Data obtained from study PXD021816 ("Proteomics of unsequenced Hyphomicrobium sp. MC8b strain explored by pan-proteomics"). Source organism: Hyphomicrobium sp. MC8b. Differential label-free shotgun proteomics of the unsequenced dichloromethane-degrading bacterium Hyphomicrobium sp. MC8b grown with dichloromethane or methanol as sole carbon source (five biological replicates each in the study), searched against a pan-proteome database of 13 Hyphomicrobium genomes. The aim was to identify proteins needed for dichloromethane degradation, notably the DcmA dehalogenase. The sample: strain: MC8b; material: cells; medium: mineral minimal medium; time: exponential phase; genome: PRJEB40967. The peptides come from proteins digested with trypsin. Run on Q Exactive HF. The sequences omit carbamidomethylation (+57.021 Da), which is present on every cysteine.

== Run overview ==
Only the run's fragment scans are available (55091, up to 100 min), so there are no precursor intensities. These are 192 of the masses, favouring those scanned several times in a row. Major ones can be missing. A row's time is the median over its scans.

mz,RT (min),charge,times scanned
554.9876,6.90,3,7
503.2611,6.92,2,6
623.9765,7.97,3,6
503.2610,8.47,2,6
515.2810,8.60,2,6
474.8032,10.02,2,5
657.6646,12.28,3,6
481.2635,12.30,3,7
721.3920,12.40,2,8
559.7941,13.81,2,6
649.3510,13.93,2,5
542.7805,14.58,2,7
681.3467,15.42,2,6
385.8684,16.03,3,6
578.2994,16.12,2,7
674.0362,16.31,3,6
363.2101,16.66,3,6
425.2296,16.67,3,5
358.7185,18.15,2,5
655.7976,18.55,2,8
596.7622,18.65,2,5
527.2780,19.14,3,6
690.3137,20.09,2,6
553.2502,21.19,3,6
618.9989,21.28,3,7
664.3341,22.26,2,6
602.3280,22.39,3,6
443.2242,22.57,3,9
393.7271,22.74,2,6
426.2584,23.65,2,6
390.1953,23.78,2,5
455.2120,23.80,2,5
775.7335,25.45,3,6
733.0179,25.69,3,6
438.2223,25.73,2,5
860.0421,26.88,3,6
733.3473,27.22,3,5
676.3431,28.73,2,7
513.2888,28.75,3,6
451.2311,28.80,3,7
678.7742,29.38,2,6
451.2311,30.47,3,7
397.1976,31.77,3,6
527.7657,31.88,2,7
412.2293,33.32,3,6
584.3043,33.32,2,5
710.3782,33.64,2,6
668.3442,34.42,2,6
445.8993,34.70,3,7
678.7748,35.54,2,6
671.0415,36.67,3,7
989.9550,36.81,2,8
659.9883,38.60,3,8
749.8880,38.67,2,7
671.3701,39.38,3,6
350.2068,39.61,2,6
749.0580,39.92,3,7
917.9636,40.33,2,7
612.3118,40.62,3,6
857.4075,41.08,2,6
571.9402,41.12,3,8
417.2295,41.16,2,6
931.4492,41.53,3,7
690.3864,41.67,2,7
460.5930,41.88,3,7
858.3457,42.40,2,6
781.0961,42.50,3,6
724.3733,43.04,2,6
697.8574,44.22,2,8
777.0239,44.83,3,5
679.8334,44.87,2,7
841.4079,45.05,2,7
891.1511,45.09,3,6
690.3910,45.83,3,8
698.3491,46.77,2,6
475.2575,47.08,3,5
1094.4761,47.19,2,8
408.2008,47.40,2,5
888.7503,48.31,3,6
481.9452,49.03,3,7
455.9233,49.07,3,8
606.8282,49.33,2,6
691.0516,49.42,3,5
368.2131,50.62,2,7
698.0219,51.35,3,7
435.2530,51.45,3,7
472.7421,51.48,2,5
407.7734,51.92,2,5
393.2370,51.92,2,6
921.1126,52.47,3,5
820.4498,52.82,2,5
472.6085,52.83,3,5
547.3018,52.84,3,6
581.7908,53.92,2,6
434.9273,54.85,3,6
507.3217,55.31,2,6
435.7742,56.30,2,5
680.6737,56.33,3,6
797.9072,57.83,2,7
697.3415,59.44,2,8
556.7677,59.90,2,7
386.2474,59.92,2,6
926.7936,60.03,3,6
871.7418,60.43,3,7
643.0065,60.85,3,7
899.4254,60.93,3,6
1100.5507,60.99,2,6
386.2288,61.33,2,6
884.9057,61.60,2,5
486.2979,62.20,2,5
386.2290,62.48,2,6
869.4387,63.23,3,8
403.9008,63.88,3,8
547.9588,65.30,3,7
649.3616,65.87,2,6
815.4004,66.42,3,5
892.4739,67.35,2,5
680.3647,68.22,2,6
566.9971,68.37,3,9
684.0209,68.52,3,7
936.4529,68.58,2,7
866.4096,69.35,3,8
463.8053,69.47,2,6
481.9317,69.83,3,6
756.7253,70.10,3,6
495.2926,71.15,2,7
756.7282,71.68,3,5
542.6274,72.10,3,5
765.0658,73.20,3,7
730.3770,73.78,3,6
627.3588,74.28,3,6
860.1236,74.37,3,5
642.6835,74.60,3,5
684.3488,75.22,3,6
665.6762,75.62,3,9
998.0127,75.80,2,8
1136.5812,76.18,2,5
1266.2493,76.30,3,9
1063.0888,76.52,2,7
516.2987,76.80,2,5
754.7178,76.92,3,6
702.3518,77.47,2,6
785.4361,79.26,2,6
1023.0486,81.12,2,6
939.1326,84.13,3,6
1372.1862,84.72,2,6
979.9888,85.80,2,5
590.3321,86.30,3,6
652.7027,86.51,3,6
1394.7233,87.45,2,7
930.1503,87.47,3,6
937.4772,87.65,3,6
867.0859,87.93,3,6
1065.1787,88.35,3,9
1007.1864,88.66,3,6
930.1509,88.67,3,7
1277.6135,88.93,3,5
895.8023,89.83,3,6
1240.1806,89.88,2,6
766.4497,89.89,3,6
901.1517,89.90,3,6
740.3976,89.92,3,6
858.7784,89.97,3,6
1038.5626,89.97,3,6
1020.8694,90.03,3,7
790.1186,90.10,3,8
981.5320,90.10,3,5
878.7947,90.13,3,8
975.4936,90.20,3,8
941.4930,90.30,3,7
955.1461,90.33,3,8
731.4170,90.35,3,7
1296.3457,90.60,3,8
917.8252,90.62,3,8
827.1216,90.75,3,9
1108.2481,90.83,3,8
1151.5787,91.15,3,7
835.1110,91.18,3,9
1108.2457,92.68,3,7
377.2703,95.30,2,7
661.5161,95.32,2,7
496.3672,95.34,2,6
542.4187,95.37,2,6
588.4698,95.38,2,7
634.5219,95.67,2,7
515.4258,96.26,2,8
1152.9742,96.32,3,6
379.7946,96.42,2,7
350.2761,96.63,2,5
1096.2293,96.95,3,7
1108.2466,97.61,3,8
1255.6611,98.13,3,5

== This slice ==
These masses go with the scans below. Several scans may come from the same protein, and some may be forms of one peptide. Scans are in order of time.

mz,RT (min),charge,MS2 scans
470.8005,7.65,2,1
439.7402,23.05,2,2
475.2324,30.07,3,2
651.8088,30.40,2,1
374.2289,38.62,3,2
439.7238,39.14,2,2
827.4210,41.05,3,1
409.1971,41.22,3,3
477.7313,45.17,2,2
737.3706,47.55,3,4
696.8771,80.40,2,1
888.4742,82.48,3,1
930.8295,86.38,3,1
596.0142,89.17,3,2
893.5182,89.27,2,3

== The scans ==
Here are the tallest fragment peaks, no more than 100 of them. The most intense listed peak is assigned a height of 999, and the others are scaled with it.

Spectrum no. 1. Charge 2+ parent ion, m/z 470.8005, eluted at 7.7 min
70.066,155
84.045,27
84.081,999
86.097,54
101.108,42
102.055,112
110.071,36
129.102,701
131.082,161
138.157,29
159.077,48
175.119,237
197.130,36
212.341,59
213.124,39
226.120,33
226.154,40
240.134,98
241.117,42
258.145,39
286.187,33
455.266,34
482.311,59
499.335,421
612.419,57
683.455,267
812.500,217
Possible sequences:
  KEALPVKR, probability 65%
  KEAIPVKR, probability 30%
Peak assignments for the leading candidate: [(70.066, "P immonium"), (84.045, "E-H2O immonium"), (84.081, "K-NH3 immonium"), (86.097, "L/I immonium"), (101.108, "a1"), (102.055, "E immonium"), (175.119, "y1"), (197.130, "int(PV)"), (213.124, "b4-NH3²⁺"), (240.134, "b2-H2O"), (241.117, "b2-NH3"), (258.145, "b2"), (286.187, "y2-NH3"), (482.311, "y4-NH3"), (499.335, "y4"), (612.419, "y5"), (683.455, "y6"), (812.500, "y7")]

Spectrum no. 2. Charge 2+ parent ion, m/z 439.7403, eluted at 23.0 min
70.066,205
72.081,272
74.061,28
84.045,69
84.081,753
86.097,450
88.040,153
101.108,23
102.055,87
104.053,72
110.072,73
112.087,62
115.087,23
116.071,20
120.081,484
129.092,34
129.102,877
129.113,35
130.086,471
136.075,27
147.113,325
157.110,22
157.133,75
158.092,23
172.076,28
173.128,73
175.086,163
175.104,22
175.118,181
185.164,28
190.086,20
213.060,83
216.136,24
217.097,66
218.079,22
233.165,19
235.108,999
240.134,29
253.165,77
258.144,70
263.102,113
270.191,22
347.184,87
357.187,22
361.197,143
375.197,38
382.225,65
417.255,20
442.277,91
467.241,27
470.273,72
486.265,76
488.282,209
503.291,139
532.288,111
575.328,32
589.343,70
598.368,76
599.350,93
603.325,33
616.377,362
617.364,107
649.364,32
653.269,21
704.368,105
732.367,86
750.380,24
Possible sequences:
  DFLRAEK, probability 99%
Peak assignments: [(84.045, "E-H2O immonium"), (84.081, "K-NH3 immonium"), (86.097, "L/I immonium"), (88.040, "a1"), (101.108, "K immonium"), (102.055, "E immonium"), (112.087, "R-NH3 immonium"), (120.081, "F immonium"), (129.102, "y1-H2O"), (129.113, "R immonium"), (130.086, "y1-NH3"), (147.113, "y1"), (235.108, "a2"), (258.144, "y2-H2O"), (263.102, "b2"), (270.191, "int(LR)"), (357.187, "int(RAE)"), (382.225, "y6²⁺"), (470.273, "int(LRAE)"), (486.265, "y4-NH3"), (503.291, "y4"), (532.288, "b4"), (575.328, "a5"), (598.368, "y5-H2O"), (599.350, "y5-NH3"), (603.325, "b5"), (616.377, "y5"), (704.368, "a6"), (732.367, "b6")]

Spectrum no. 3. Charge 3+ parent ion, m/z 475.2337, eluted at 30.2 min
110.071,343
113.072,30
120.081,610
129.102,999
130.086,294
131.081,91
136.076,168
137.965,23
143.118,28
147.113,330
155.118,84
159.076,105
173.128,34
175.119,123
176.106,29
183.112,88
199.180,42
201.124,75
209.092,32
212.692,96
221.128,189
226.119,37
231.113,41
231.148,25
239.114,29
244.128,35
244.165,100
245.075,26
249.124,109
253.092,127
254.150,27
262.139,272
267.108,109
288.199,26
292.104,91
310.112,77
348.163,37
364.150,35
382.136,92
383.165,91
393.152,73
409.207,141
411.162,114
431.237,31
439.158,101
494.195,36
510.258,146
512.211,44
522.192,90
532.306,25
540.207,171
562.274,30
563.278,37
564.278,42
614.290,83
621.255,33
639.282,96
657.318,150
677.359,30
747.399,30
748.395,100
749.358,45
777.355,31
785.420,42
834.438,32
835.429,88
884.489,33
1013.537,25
Possible sequences:
  TGDHEVKFTFDK, probability 99%
Peak assignments: [(110.071, "H immonium"), (120.081, "F immonium"), (129.102, "y1-H2O"), (130.086, "y1-NH3"), (131.081, "a2"), (147.113, "y1"), (159.076, "b2"), (221.128, "int(FT-CO)"), (231.113, "int(FT-H2O)"), (239.114, "int(HE-CO)"), (244.128, "y2-H2O"), (249.124, "int(FT)"), (253.092, "int(DH)"), (262.139, "y2"), (267.108, "int(HE)"), (310.112, "int(GDH)"), (364.150, "int(TFD)"), (382.136, "int(DHE)"), (383.165, "a4"), (393.152, "b4-H2O"), (409.207, "y3"), (411.162, "b4"), (439.158, "int(GDHE)"), (510.258, "y4"), (512.211, "a5"), (522.192, "b5-H2O"), (540.207, "b5"), (621.255, "b6-H2O"), (639.282, "b6"), (657.318, "y5"), (749.358, "b7-H2O"), (785.420, "y6"), (884.489, "y7"), (1013.537, "y8")]

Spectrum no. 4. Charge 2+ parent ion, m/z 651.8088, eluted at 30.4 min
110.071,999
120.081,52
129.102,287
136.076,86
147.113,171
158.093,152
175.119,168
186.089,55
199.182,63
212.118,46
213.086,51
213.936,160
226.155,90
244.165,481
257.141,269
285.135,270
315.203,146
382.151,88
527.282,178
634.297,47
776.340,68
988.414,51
Possible sequences:
  NFDWVNPDAPK, probability 90%
Peak assignments: [(120.081, "F immonium"), (129.102, "y1-H2O"), (147.113, "y1"), (226.155, "y2-H2O"), (244.165, "y2"), (315.203, "y3"), (527.282, "y5"), (776.340, "b6"), (988.414, "b8")]

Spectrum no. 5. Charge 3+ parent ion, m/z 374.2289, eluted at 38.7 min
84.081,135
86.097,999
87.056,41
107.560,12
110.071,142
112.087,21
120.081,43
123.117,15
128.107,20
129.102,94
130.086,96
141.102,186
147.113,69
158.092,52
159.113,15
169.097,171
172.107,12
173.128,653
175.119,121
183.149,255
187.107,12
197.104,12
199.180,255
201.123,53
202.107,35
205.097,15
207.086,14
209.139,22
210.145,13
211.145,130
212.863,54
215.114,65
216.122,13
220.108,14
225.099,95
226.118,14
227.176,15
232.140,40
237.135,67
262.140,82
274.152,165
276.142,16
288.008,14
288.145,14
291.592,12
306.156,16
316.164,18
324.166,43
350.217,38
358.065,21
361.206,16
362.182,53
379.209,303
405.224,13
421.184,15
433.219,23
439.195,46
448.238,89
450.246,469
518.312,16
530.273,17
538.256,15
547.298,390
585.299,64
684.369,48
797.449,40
Possible sequences: no confident match

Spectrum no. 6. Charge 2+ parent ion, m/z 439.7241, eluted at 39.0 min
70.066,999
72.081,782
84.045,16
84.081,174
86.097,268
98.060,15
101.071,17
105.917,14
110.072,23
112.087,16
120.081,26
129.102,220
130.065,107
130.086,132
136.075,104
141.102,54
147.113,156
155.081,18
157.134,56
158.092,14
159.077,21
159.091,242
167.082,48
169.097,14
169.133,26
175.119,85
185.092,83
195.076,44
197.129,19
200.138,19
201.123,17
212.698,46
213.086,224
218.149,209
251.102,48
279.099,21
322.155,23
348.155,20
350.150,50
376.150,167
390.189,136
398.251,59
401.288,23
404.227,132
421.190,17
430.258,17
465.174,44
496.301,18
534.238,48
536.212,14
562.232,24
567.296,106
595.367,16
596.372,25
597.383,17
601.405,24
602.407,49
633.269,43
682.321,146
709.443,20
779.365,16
Possible sequences:
  VPDYWAK, probability 99%
Peak assignments: [(70.066, "P immonium"), (72.081, "V immonium"), (84.081, "K-NH3 immonium"), (129.102, "y1-H2O"), (130.086, "y1-NH3"), (136.075, "Y immonium"), (147.113, "y1"), (159.091, "W immonium"), (169.133, "a2"), (185.092, "int(PD-CO)"), (197.129, "b2"), (200.138, "y2-H2O"), (201.123, "y2-NH3"), (213.086, "int(PD)"), (218.149, "y2"), (251.102, "int(DY-CO)"), (279.099, "int(DY)"), (322.155, "int(YW-CO)"), (350.150, "int(YW)"), (376.150, "int(PDY)"), (390.189, "y6²⁺"), (404.227, "y3"), (421.190, "int(YWA)"), (465.174, "int(DYW)"), (536.212, "int(DYWA)"), (562.232, "int(PDYW)"), (567.296, "y4"), (633.269, "int(PDYWA)"), (682.321, "y5"), (779.365, "y6")]

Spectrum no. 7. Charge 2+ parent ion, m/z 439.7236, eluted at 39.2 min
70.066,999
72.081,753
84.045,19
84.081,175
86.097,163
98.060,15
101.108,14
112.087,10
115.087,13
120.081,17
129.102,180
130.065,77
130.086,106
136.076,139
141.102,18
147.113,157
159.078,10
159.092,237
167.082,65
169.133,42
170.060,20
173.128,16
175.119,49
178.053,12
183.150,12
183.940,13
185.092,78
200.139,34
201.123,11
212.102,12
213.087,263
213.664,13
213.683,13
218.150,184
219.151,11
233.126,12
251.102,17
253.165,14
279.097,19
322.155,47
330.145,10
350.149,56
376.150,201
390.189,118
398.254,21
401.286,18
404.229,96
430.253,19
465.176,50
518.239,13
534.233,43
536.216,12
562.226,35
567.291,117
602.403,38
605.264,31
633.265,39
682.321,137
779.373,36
The same precursor as scan 6 and at about the same time. Shared peaks include scan 6's y1, y2, y3, y4, y5, y6 and y6²⁺.
Possible sequences:
  VPDYWAK, probability 99%
Peak assignments: [(70.066, "P immonium"), (72.081, "V immonium"), (84.081, "K-NH3 immonium"), (101.108, "K immonium"), (129.102, "y1-H2O"), (130.086, "y1-NH3"), (136.076, "Y immonium"), (147.113, "y1"), (159.092, "W immonium"), (169.133, "a2"), (185.092, "int(PD-CO)"), (200.139, "y2-H2O"), (201.123, "y2-NH3"), (213.087, "int(PD)"), (218.150, "y2"), (219.151, "y2 isotope"), (251.102, "int(DY-CO)"), (279.097, "int(DY)"), (322.155, "int(YW-CO)"), (350.149, "int(YW)"), (376.150, "int(PDY)"), (390.189, "y6²⁺"), (404.229, "y3"), (465.176, "int(DYW)"), (536.216, "int(DYWA)"), (562.226, "int(PDYW)"), (567.291, "y4"), (633.265, "int(PDYWA)"), (682.321, "y5"), (779.373, "y6")]

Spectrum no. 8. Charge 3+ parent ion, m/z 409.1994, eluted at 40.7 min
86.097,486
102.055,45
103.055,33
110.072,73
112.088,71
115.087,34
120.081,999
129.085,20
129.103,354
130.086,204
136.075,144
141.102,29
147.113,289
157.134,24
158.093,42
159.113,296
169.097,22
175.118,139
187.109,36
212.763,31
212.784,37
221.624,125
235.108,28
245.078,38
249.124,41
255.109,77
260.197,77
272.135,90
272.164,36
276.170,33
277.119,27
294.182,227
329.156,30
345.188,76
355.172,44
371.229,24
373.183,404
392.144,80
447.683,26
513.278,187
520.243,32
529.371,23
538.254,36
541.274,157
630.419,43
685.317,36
Possible sequences:
  DRTPAFEDFK, probability 99%
Peak assignments: [(102.055, "E immonium"), (112.088, "R-NH3 immonium"), (120.081, "F immonium"), (129.103, "y1-H2O"), (130.086, "y1-NH3"), (141.102, "int(PA-CO)"), (147.113, "y1"), (169.097, "int(PA)"), (245.078, "int(ED)"), (249.124, "int(FE-CO)"), (255.109, "b2-NH3"), (272.135, "b2"), (276.170, "y2-H2O"), (277.119, "int(FE)"), (294.182, "y2"), (345.188, "a3"), (355.172, "b3-H2O"), (373.183, "b3"), (392.144, "int(FED)"), (513.278, "a5"), (520.243, "y4-H2O"), (538.254, "y4"), (541.274, "b5"), (685.317, "y5")]

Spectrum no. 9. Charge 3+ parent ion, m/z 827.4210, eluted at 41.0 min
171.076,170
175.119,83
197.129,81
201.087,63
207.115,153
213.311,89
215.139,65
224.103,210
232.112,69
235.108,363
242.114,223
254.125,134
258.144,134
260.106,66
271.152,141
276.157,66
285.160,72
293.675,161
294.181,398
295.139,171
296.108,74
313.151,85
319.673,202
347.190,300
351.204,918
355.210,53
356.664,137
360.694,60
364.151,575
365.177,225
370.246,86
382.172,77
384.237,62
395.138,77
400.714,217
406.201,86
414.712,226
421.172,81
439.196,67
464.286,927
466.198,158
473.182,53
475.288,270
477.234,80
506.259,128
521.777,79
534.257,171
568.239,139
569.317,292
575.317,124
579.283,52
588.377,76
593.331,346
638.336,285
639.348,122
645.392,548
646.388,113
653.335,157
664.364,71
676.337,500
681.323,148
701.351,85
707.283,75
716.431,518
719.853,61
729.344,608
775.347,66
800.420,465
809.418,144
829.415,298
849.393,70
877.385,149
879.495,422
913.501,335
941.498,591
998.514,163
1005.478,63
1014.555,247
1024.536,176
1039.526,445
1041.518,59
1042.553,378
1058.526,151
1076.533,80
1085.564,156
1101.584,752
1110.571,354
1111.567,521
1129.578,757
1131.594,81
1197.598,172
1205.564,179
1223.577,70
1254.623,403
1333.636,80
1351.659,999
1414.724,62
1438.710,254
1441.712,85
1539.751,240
Possible sequences: not identified

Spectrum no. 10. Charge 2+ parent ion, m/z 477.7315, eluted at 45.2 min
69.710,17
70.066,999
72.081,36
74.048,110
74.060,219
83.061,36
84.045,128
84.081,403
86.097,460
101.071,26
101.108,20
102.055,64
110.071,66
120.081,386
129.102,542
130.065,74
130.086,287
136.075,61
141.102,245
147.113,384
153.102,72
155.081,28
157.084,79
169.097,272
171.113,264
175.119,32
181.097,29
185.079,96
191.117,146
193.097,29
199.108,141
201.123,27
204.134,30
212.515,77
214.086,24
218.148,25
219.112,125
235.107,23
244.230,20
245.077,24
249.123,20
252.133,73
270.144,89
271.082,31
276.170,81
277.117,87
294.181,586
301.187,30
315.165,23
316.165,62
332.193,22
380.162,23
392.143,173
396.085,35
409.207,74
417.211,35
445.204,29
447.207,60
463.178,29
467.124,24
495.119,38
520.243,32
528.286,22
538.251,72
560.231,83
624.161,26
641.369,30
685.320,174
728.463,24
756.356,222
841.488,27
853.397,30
Relative to scan 8, this peptide measures about 271.13 Da lighter. Shared peaks include that scan's y1, y2, y4 and y5. Shifted by that mass: that scan's b5 to 270.144 (b3 here).
Possible sequences:
  TPAFEDFK, probability 99%
Peak assignments: [(70.066, "P immonium"), (74.060, "a1"), (84.045, "E-H2O immonium"), (84.081, "K-NH3 immonium"), (101.108, "K immonium"), (102.055, "E immonium"), (120.081, "F immonium"), (129.102, "y1-H2O"), (130.086, "y1-NH3"), (141.102, "int(PA-CO)"), (147.113, "y1"), (169.097, "int(PA)"), (171.113, "a2"), (181.097, "b2-H2O"), (191.117, "int(AF-CO)"), (199.108, "b2"), (219.112, "int(AF)"), (245.077, "int(ED)"), (249.123, "int(FE-CO)"), (252.133, "b3-H2O"), (270.144, "b3"), (276.170, "y2-H2O"), (277.117, "int(FE)"), (294.181, "y2"), (316.165, "int(PAF)"), (392.143, "int(FED)"), (409.207, "y3"), (417.211, "b4"), (445.204, "int(PAFE)"), (463.178, "int(AFED)"), (520.243, "y4-H2O"), (538.251, "y4"), (560.231, "int(PAFED)"), (685.320, "y5"), (756.356, "y6")]

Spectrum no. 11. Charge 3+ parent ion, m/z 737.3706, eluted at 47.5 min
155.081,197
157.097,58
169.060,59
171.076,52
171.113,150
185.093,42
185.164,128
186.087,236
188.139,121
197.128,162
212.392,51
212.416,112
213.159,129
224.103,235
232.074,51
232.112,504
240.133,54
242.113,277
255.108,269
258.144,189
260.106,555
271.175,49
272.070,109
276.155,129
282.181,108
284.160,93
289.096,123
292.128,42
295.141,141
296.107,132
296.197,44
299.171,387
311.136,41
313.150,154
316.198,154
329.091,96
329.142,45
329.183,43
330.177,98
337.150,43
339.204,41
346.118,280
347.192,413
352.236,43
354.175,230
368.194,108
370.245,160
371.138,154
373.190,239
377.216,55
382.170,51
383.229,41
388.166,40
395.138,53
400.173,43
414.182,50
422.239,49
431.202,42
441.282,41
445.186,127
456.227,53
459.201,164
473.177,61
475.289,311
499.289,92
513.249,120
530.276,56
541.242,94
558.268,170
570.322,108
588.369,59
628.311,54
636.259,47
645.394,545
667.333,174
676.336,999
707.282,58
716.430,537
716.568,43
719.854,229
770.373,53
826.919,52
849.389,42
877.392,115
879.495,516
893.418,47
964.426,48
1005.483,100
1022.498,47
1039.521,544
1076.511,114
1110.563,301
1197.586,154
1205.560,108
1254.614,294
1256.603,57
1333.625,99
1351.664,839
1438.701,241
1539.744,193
Possible sequences: not identified

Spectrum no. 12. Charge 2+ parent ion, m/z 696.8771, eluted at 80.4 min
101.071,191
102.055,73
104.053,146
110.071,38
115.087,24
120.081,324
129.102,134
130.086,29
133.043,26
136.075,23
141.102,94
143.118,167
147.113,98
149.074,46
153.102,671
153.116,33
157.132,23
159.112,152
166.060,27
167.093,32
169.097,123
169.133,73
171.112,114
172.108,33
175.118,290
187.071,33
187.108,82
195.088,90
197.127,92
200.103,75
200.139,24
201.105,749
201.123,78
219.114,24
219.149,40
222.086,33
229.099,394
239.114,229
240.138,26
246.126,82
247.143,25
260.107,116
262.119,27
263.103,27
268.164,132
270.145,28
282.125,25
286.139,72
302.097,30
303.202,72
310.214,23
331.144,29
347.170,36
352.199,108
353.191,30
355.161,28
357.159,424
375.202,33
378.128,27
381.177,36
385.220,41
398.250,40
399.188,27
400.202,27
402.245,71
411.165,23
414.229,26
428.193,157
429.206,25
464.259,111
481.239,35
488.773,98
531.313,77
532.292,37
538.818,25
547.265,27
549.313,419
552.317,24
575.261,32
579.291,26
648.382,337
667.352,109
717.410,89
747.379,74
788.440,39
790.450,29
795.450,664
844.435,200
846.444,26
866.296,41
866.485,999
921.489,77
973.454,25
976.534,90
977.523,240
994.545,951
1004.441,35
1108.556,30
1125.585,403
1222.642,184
Possible sequences:
  VAPMQAFVFNLR, probability 99%
Peak assignments: [(101.071, "Q immonium"), (104.053, "M immonium"), (120.081, "F immonium"), (141.102, "int(AP-CO)"), (143.118, "a2"), (153.102, "b2-H2O"), (169.097, "int(AP)"), (171.112, "b2"), (172.108, "int(QA-CO)"), (175.118, "y1"), (200.103, "int(QA)"), (201.105, "int(PM-CO)"), (219.114, "int(AF)"), (219.149, "int(FV-CO)"), (229.099, "int(PM)"), (247.143, "int(FV)"), (260.107, "int(MQ)"), (262.119, "int(FN)"), (268.164, "b3"), (331.144, "int(MQA)"), (347.170, "int(QAF)"), (357.159, "int(PMQ)"), (375.202, "int(FNL)"), (385.220, "y3-NH3"), (402.245, "y3"), (428.193, "int(APMQ)"), (532.292, "y4-NH3"), (549.313, "y4"), (575.261, "int(PMQAF)"), (648.382, "y5"), (795.450, "y6"), (844.435, "b8"), (866.485, "y7"), (977.523, "y8-NH3"), (994.545, "y8"), (1108.556, "y9-NH3"), (1125.585, "y9"), (1222.642, "y10")]

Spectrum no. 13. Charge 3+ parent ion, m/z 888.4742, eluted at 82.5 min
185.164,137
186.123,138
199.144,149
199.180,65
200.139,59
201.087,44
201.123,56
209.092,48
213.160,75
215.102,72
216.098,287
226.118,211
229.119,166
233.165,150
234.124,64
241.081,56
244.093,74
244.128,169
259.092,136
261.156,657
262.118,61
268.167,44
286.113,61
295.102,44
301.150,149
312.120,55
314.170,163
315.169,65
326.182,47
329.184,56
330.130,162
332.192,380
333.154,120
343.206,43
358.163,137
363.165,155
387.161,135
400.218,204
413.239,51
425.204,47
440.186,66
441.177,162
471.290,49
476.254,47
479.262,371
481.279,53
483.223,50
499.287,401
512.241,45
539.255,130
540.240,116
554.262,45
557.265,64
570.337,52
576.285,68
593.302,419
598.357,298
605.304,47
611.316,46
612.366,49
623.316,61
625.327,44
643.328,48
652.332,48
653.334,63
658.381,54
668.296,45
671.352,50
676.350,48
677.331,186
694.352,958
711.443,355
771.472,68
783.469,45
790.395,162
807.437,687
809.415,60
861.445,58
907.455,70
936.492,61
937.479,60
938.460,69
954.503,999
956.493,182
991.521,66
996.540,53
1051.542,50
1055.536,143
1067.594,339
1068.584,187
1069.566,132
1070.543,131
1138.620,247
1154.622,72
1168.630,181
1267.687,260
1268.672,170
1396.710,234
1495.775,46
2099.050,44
Possible sequences: no peptide assigned

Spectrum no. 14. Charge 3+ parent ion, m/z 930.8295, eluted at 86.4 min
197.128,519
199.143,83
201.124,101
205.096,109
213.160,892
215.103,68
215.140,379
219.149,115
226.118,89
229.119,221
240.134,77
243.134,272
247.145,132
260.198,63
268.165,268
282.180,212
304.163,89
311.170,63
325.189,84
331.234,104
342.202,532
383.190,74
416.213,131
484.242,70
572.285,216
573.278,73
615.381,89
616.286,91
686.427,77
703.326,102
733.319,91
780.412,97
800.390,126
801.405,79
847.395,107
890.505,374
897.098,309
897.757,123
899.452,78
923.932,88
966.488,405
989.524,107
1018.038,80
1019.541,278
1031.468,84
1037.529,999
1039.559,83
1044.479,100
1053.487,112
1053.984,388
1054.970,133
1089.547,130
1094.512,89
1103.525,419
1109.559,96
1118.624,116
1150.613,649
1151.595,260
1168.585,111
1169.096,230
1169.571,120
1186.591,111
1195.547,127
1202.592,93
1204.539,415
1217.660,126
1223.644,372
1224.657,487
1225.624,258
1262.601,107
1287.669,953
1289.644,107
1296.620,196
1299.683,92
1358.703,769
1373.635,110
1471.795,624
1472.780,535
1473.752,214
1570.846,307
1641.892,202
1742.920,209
Possible sequences:
  GFVEGDQIGQGAVDVVVVEGFAGNIALK as its M+2 isotope, probability 90%
Peak assignments: [(205.096, "b2"), (260.198, "y2"), (304.163, "b3"), (331.234, "y3"), (615.381, "y6"), (686.427, "y7"), (733.319, "b7"), (890.505, "y9"), (1019.541, "y10"), (1031.468, "b10"), (1118.624, "y11"), (1373.635, "b14")]

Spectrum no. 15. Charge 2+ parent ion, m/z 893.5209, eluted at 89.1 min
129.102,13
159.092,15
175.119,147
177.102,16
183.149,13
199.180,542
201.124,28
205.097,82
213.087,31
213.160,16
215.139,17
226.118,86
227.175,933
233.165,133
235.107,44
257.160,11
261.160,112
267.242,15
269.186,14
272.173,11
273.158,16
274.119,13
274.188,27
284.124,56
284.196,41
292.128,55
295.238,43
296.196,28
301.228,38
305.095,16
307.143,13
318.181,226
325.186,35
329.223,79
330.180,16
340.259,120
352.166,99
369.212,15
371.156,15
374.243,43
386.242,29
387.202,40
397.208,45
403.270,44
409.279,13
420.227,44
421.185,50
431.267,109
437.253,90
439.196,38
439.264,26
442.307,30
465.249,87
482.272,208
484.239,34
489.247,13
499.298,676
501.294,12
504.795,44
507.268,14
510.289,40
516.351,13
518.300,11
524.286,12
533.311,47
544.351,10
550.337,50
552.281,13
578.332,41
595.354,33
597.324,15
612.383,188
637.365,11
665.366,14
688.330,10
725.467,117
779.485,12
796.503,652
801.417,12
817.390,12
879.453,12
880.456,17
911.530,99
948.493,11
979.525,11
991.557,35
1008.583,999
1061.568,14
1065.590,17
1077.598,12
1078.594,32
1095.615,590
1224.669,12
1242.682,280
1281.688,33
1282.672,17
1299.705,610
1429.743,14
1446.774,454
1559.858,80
Possible sequences:
  ILIFGFSPDALVPQIR, probability 99%
Peak assignments: [(175.119, "y1"), (177.102, "int(FG-CO)"), (199.180, "a2"), (205.097, "int(FG)"), (213.087, "int(PD)"), (213.160, "int(LV)"), (226.118, "int(PQ)"), (227.175, "b2"), (233.165, "int(IF-CO)"), (235.107, "int(FS)"), (261.160, "int(IF)"), (274.119, "int(GFS-H2O)"), (284.124, "int(PDA)"), (284.196, "int(ALV)"), (292.128, "int(GFS)"), (318.181, "int(IFG)"), (325.186, "int(VPQ)"), (340.259, "b3"), (352.166, "int(FGF)"), (371.156, "int(SPDA)"), (374.243, "int(LIF)"), (397.208, "int(PDAL)"), (431.267, "int(LIFG)"), (439.196, "int(FGFS)"), (465.249, "int(IFGF)"), (504.795, "y9²⁺"), (516.351, "a5"), (544.351, "b5"), (595.354, "y5-NH3"), (612.383, "y5"), (725.467, "y6"), (779.485, "y7-NH3"), (796.503, "y7"), (911.530, "y8"), (991.557, "y9-NH3"), (1008.583, "y9"), (1061.568, "b10"), (1077.598, "y10-H2O"), (1078.594, "y10-NH3"), (1095.615, "y10"), (1224.669, "y11-H2O"), (1242.682, "y11"), (1281.688, "y12-H2O"), (1282.672, "y12-NH3"), (1299.705, "y12"), (1429.743, "y13-NH3"), (1446.774, "y13"), (1559.858, "y14")]

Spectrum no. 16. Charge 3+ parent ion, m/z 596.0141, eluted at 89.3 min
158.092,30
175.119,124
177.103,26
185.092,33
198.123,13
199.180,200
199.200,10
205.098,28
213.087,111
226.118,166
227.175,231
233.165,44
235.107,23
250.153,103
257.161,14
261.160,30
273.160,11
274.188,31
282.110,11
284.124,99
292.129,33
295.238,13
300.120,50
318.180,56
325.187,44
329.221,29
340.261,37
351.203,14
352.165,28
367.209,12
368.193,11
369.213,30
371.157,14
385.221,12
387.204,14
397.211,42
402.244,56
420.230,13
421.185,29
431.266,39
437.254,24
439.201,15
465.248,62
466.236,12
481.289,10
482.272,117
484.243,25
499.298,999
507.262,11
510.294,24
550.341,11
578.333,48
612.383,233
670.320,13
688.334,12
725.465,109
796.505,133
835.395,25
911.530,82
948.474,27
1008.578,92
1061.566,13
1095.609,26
Same neutral mass as scan 15, in a different charge state and at about the same time. Shared peaks include that scan's b10, y1, y5, y6, y7, y8, y9 and y10.
Possible sequences:
  ILIFGFSPDALVPQIR, probability 99%
Peak assignments: [(158.092, "y1-NH3"), (175.119, "y1"), (199.180, "a2"), (227.175, "b2"), (257.161, "y4²⁺"), (282.110, "int(SPD-H2O)"), (284.124, "int(PDA)"), (292.129, "int(GFS)"), (300.120, "int(SPD)"), (318.180, "int(IFG)"), (325.187, "int(VPQ)"), (340.261, "b3"), (352.165, "int(FGF)"), (371.157, "int(SPDA)"), (397.211, "int(PDAL)"), (431.266, "int(LIFG)"), (439.201, "int(FGFS)"), (465.248, "int(IFGF)"), (612.383, "y5"), (725.465, "y6"), (796.505, "y7"), (911.530, "y8"), (1008.578, "y9"), (1061.566, "b10"), (1095.609, "y10")]

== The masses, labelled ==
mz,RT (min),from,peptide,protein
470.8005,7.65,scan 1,KEALPVKR (I or L uncertain),Microcin C transport system substrate-binding protein (A0A1I7MVP6)
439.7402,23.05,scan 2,DFLRAEK,Thioredoxin reductase (A0A1I7NT40)
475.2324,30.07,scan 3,TGDHEVKFTFDK,Microcin C transport system substrate-binding protein (A0A1I7MVP6)
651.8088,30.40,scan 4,NFDWVNPDAPK,Microcin C transport system substrate-binding protein (A0A1I7MVP6)
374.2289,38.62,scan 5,not assigned,-
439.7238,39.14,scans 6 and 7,VPDYWAK,Microcin C transport system substrate-binding protein (A0A1I7MVP6)
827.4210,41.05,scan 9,not assigned,-
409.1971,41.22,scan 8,DRTPAFEDFK,Microcin C transport system substrate-binding protein (A0A1I7MVP6)
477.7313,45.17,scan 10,TPAFEDFK,Microcin C transport system substrate-binding protein (A0A1I7MVP6)
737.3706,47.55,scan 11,not assigned,-
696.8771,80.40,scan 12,VAPMQAFVFNLR,Microcin C transport system substrate-binding protein (A0A1I7MVP6)
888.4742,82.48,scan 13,not assigned,-
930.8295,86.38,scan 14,GFVEGDQIGQGAVDVVVVEGFAGNIALK as its M+2 isotope,-
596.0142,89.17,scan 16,ILIFGFSPDALVPQIR,ffsA
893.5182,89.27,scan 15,ILIFGFSPDALVPQIR,ffsA

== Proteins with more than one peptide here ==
- Scans 1, 3, 4, 6, 7, 8, 10 and 12: 7 peptides of Microcin C transport system substrate-binding protein (SAMN04488557_0467, A0A1I7MVP6, Hyphomicrobium facile). These scans cover residues 48-58, 169-180, 243-249, 270-279 and 310-329 of its 643 residues.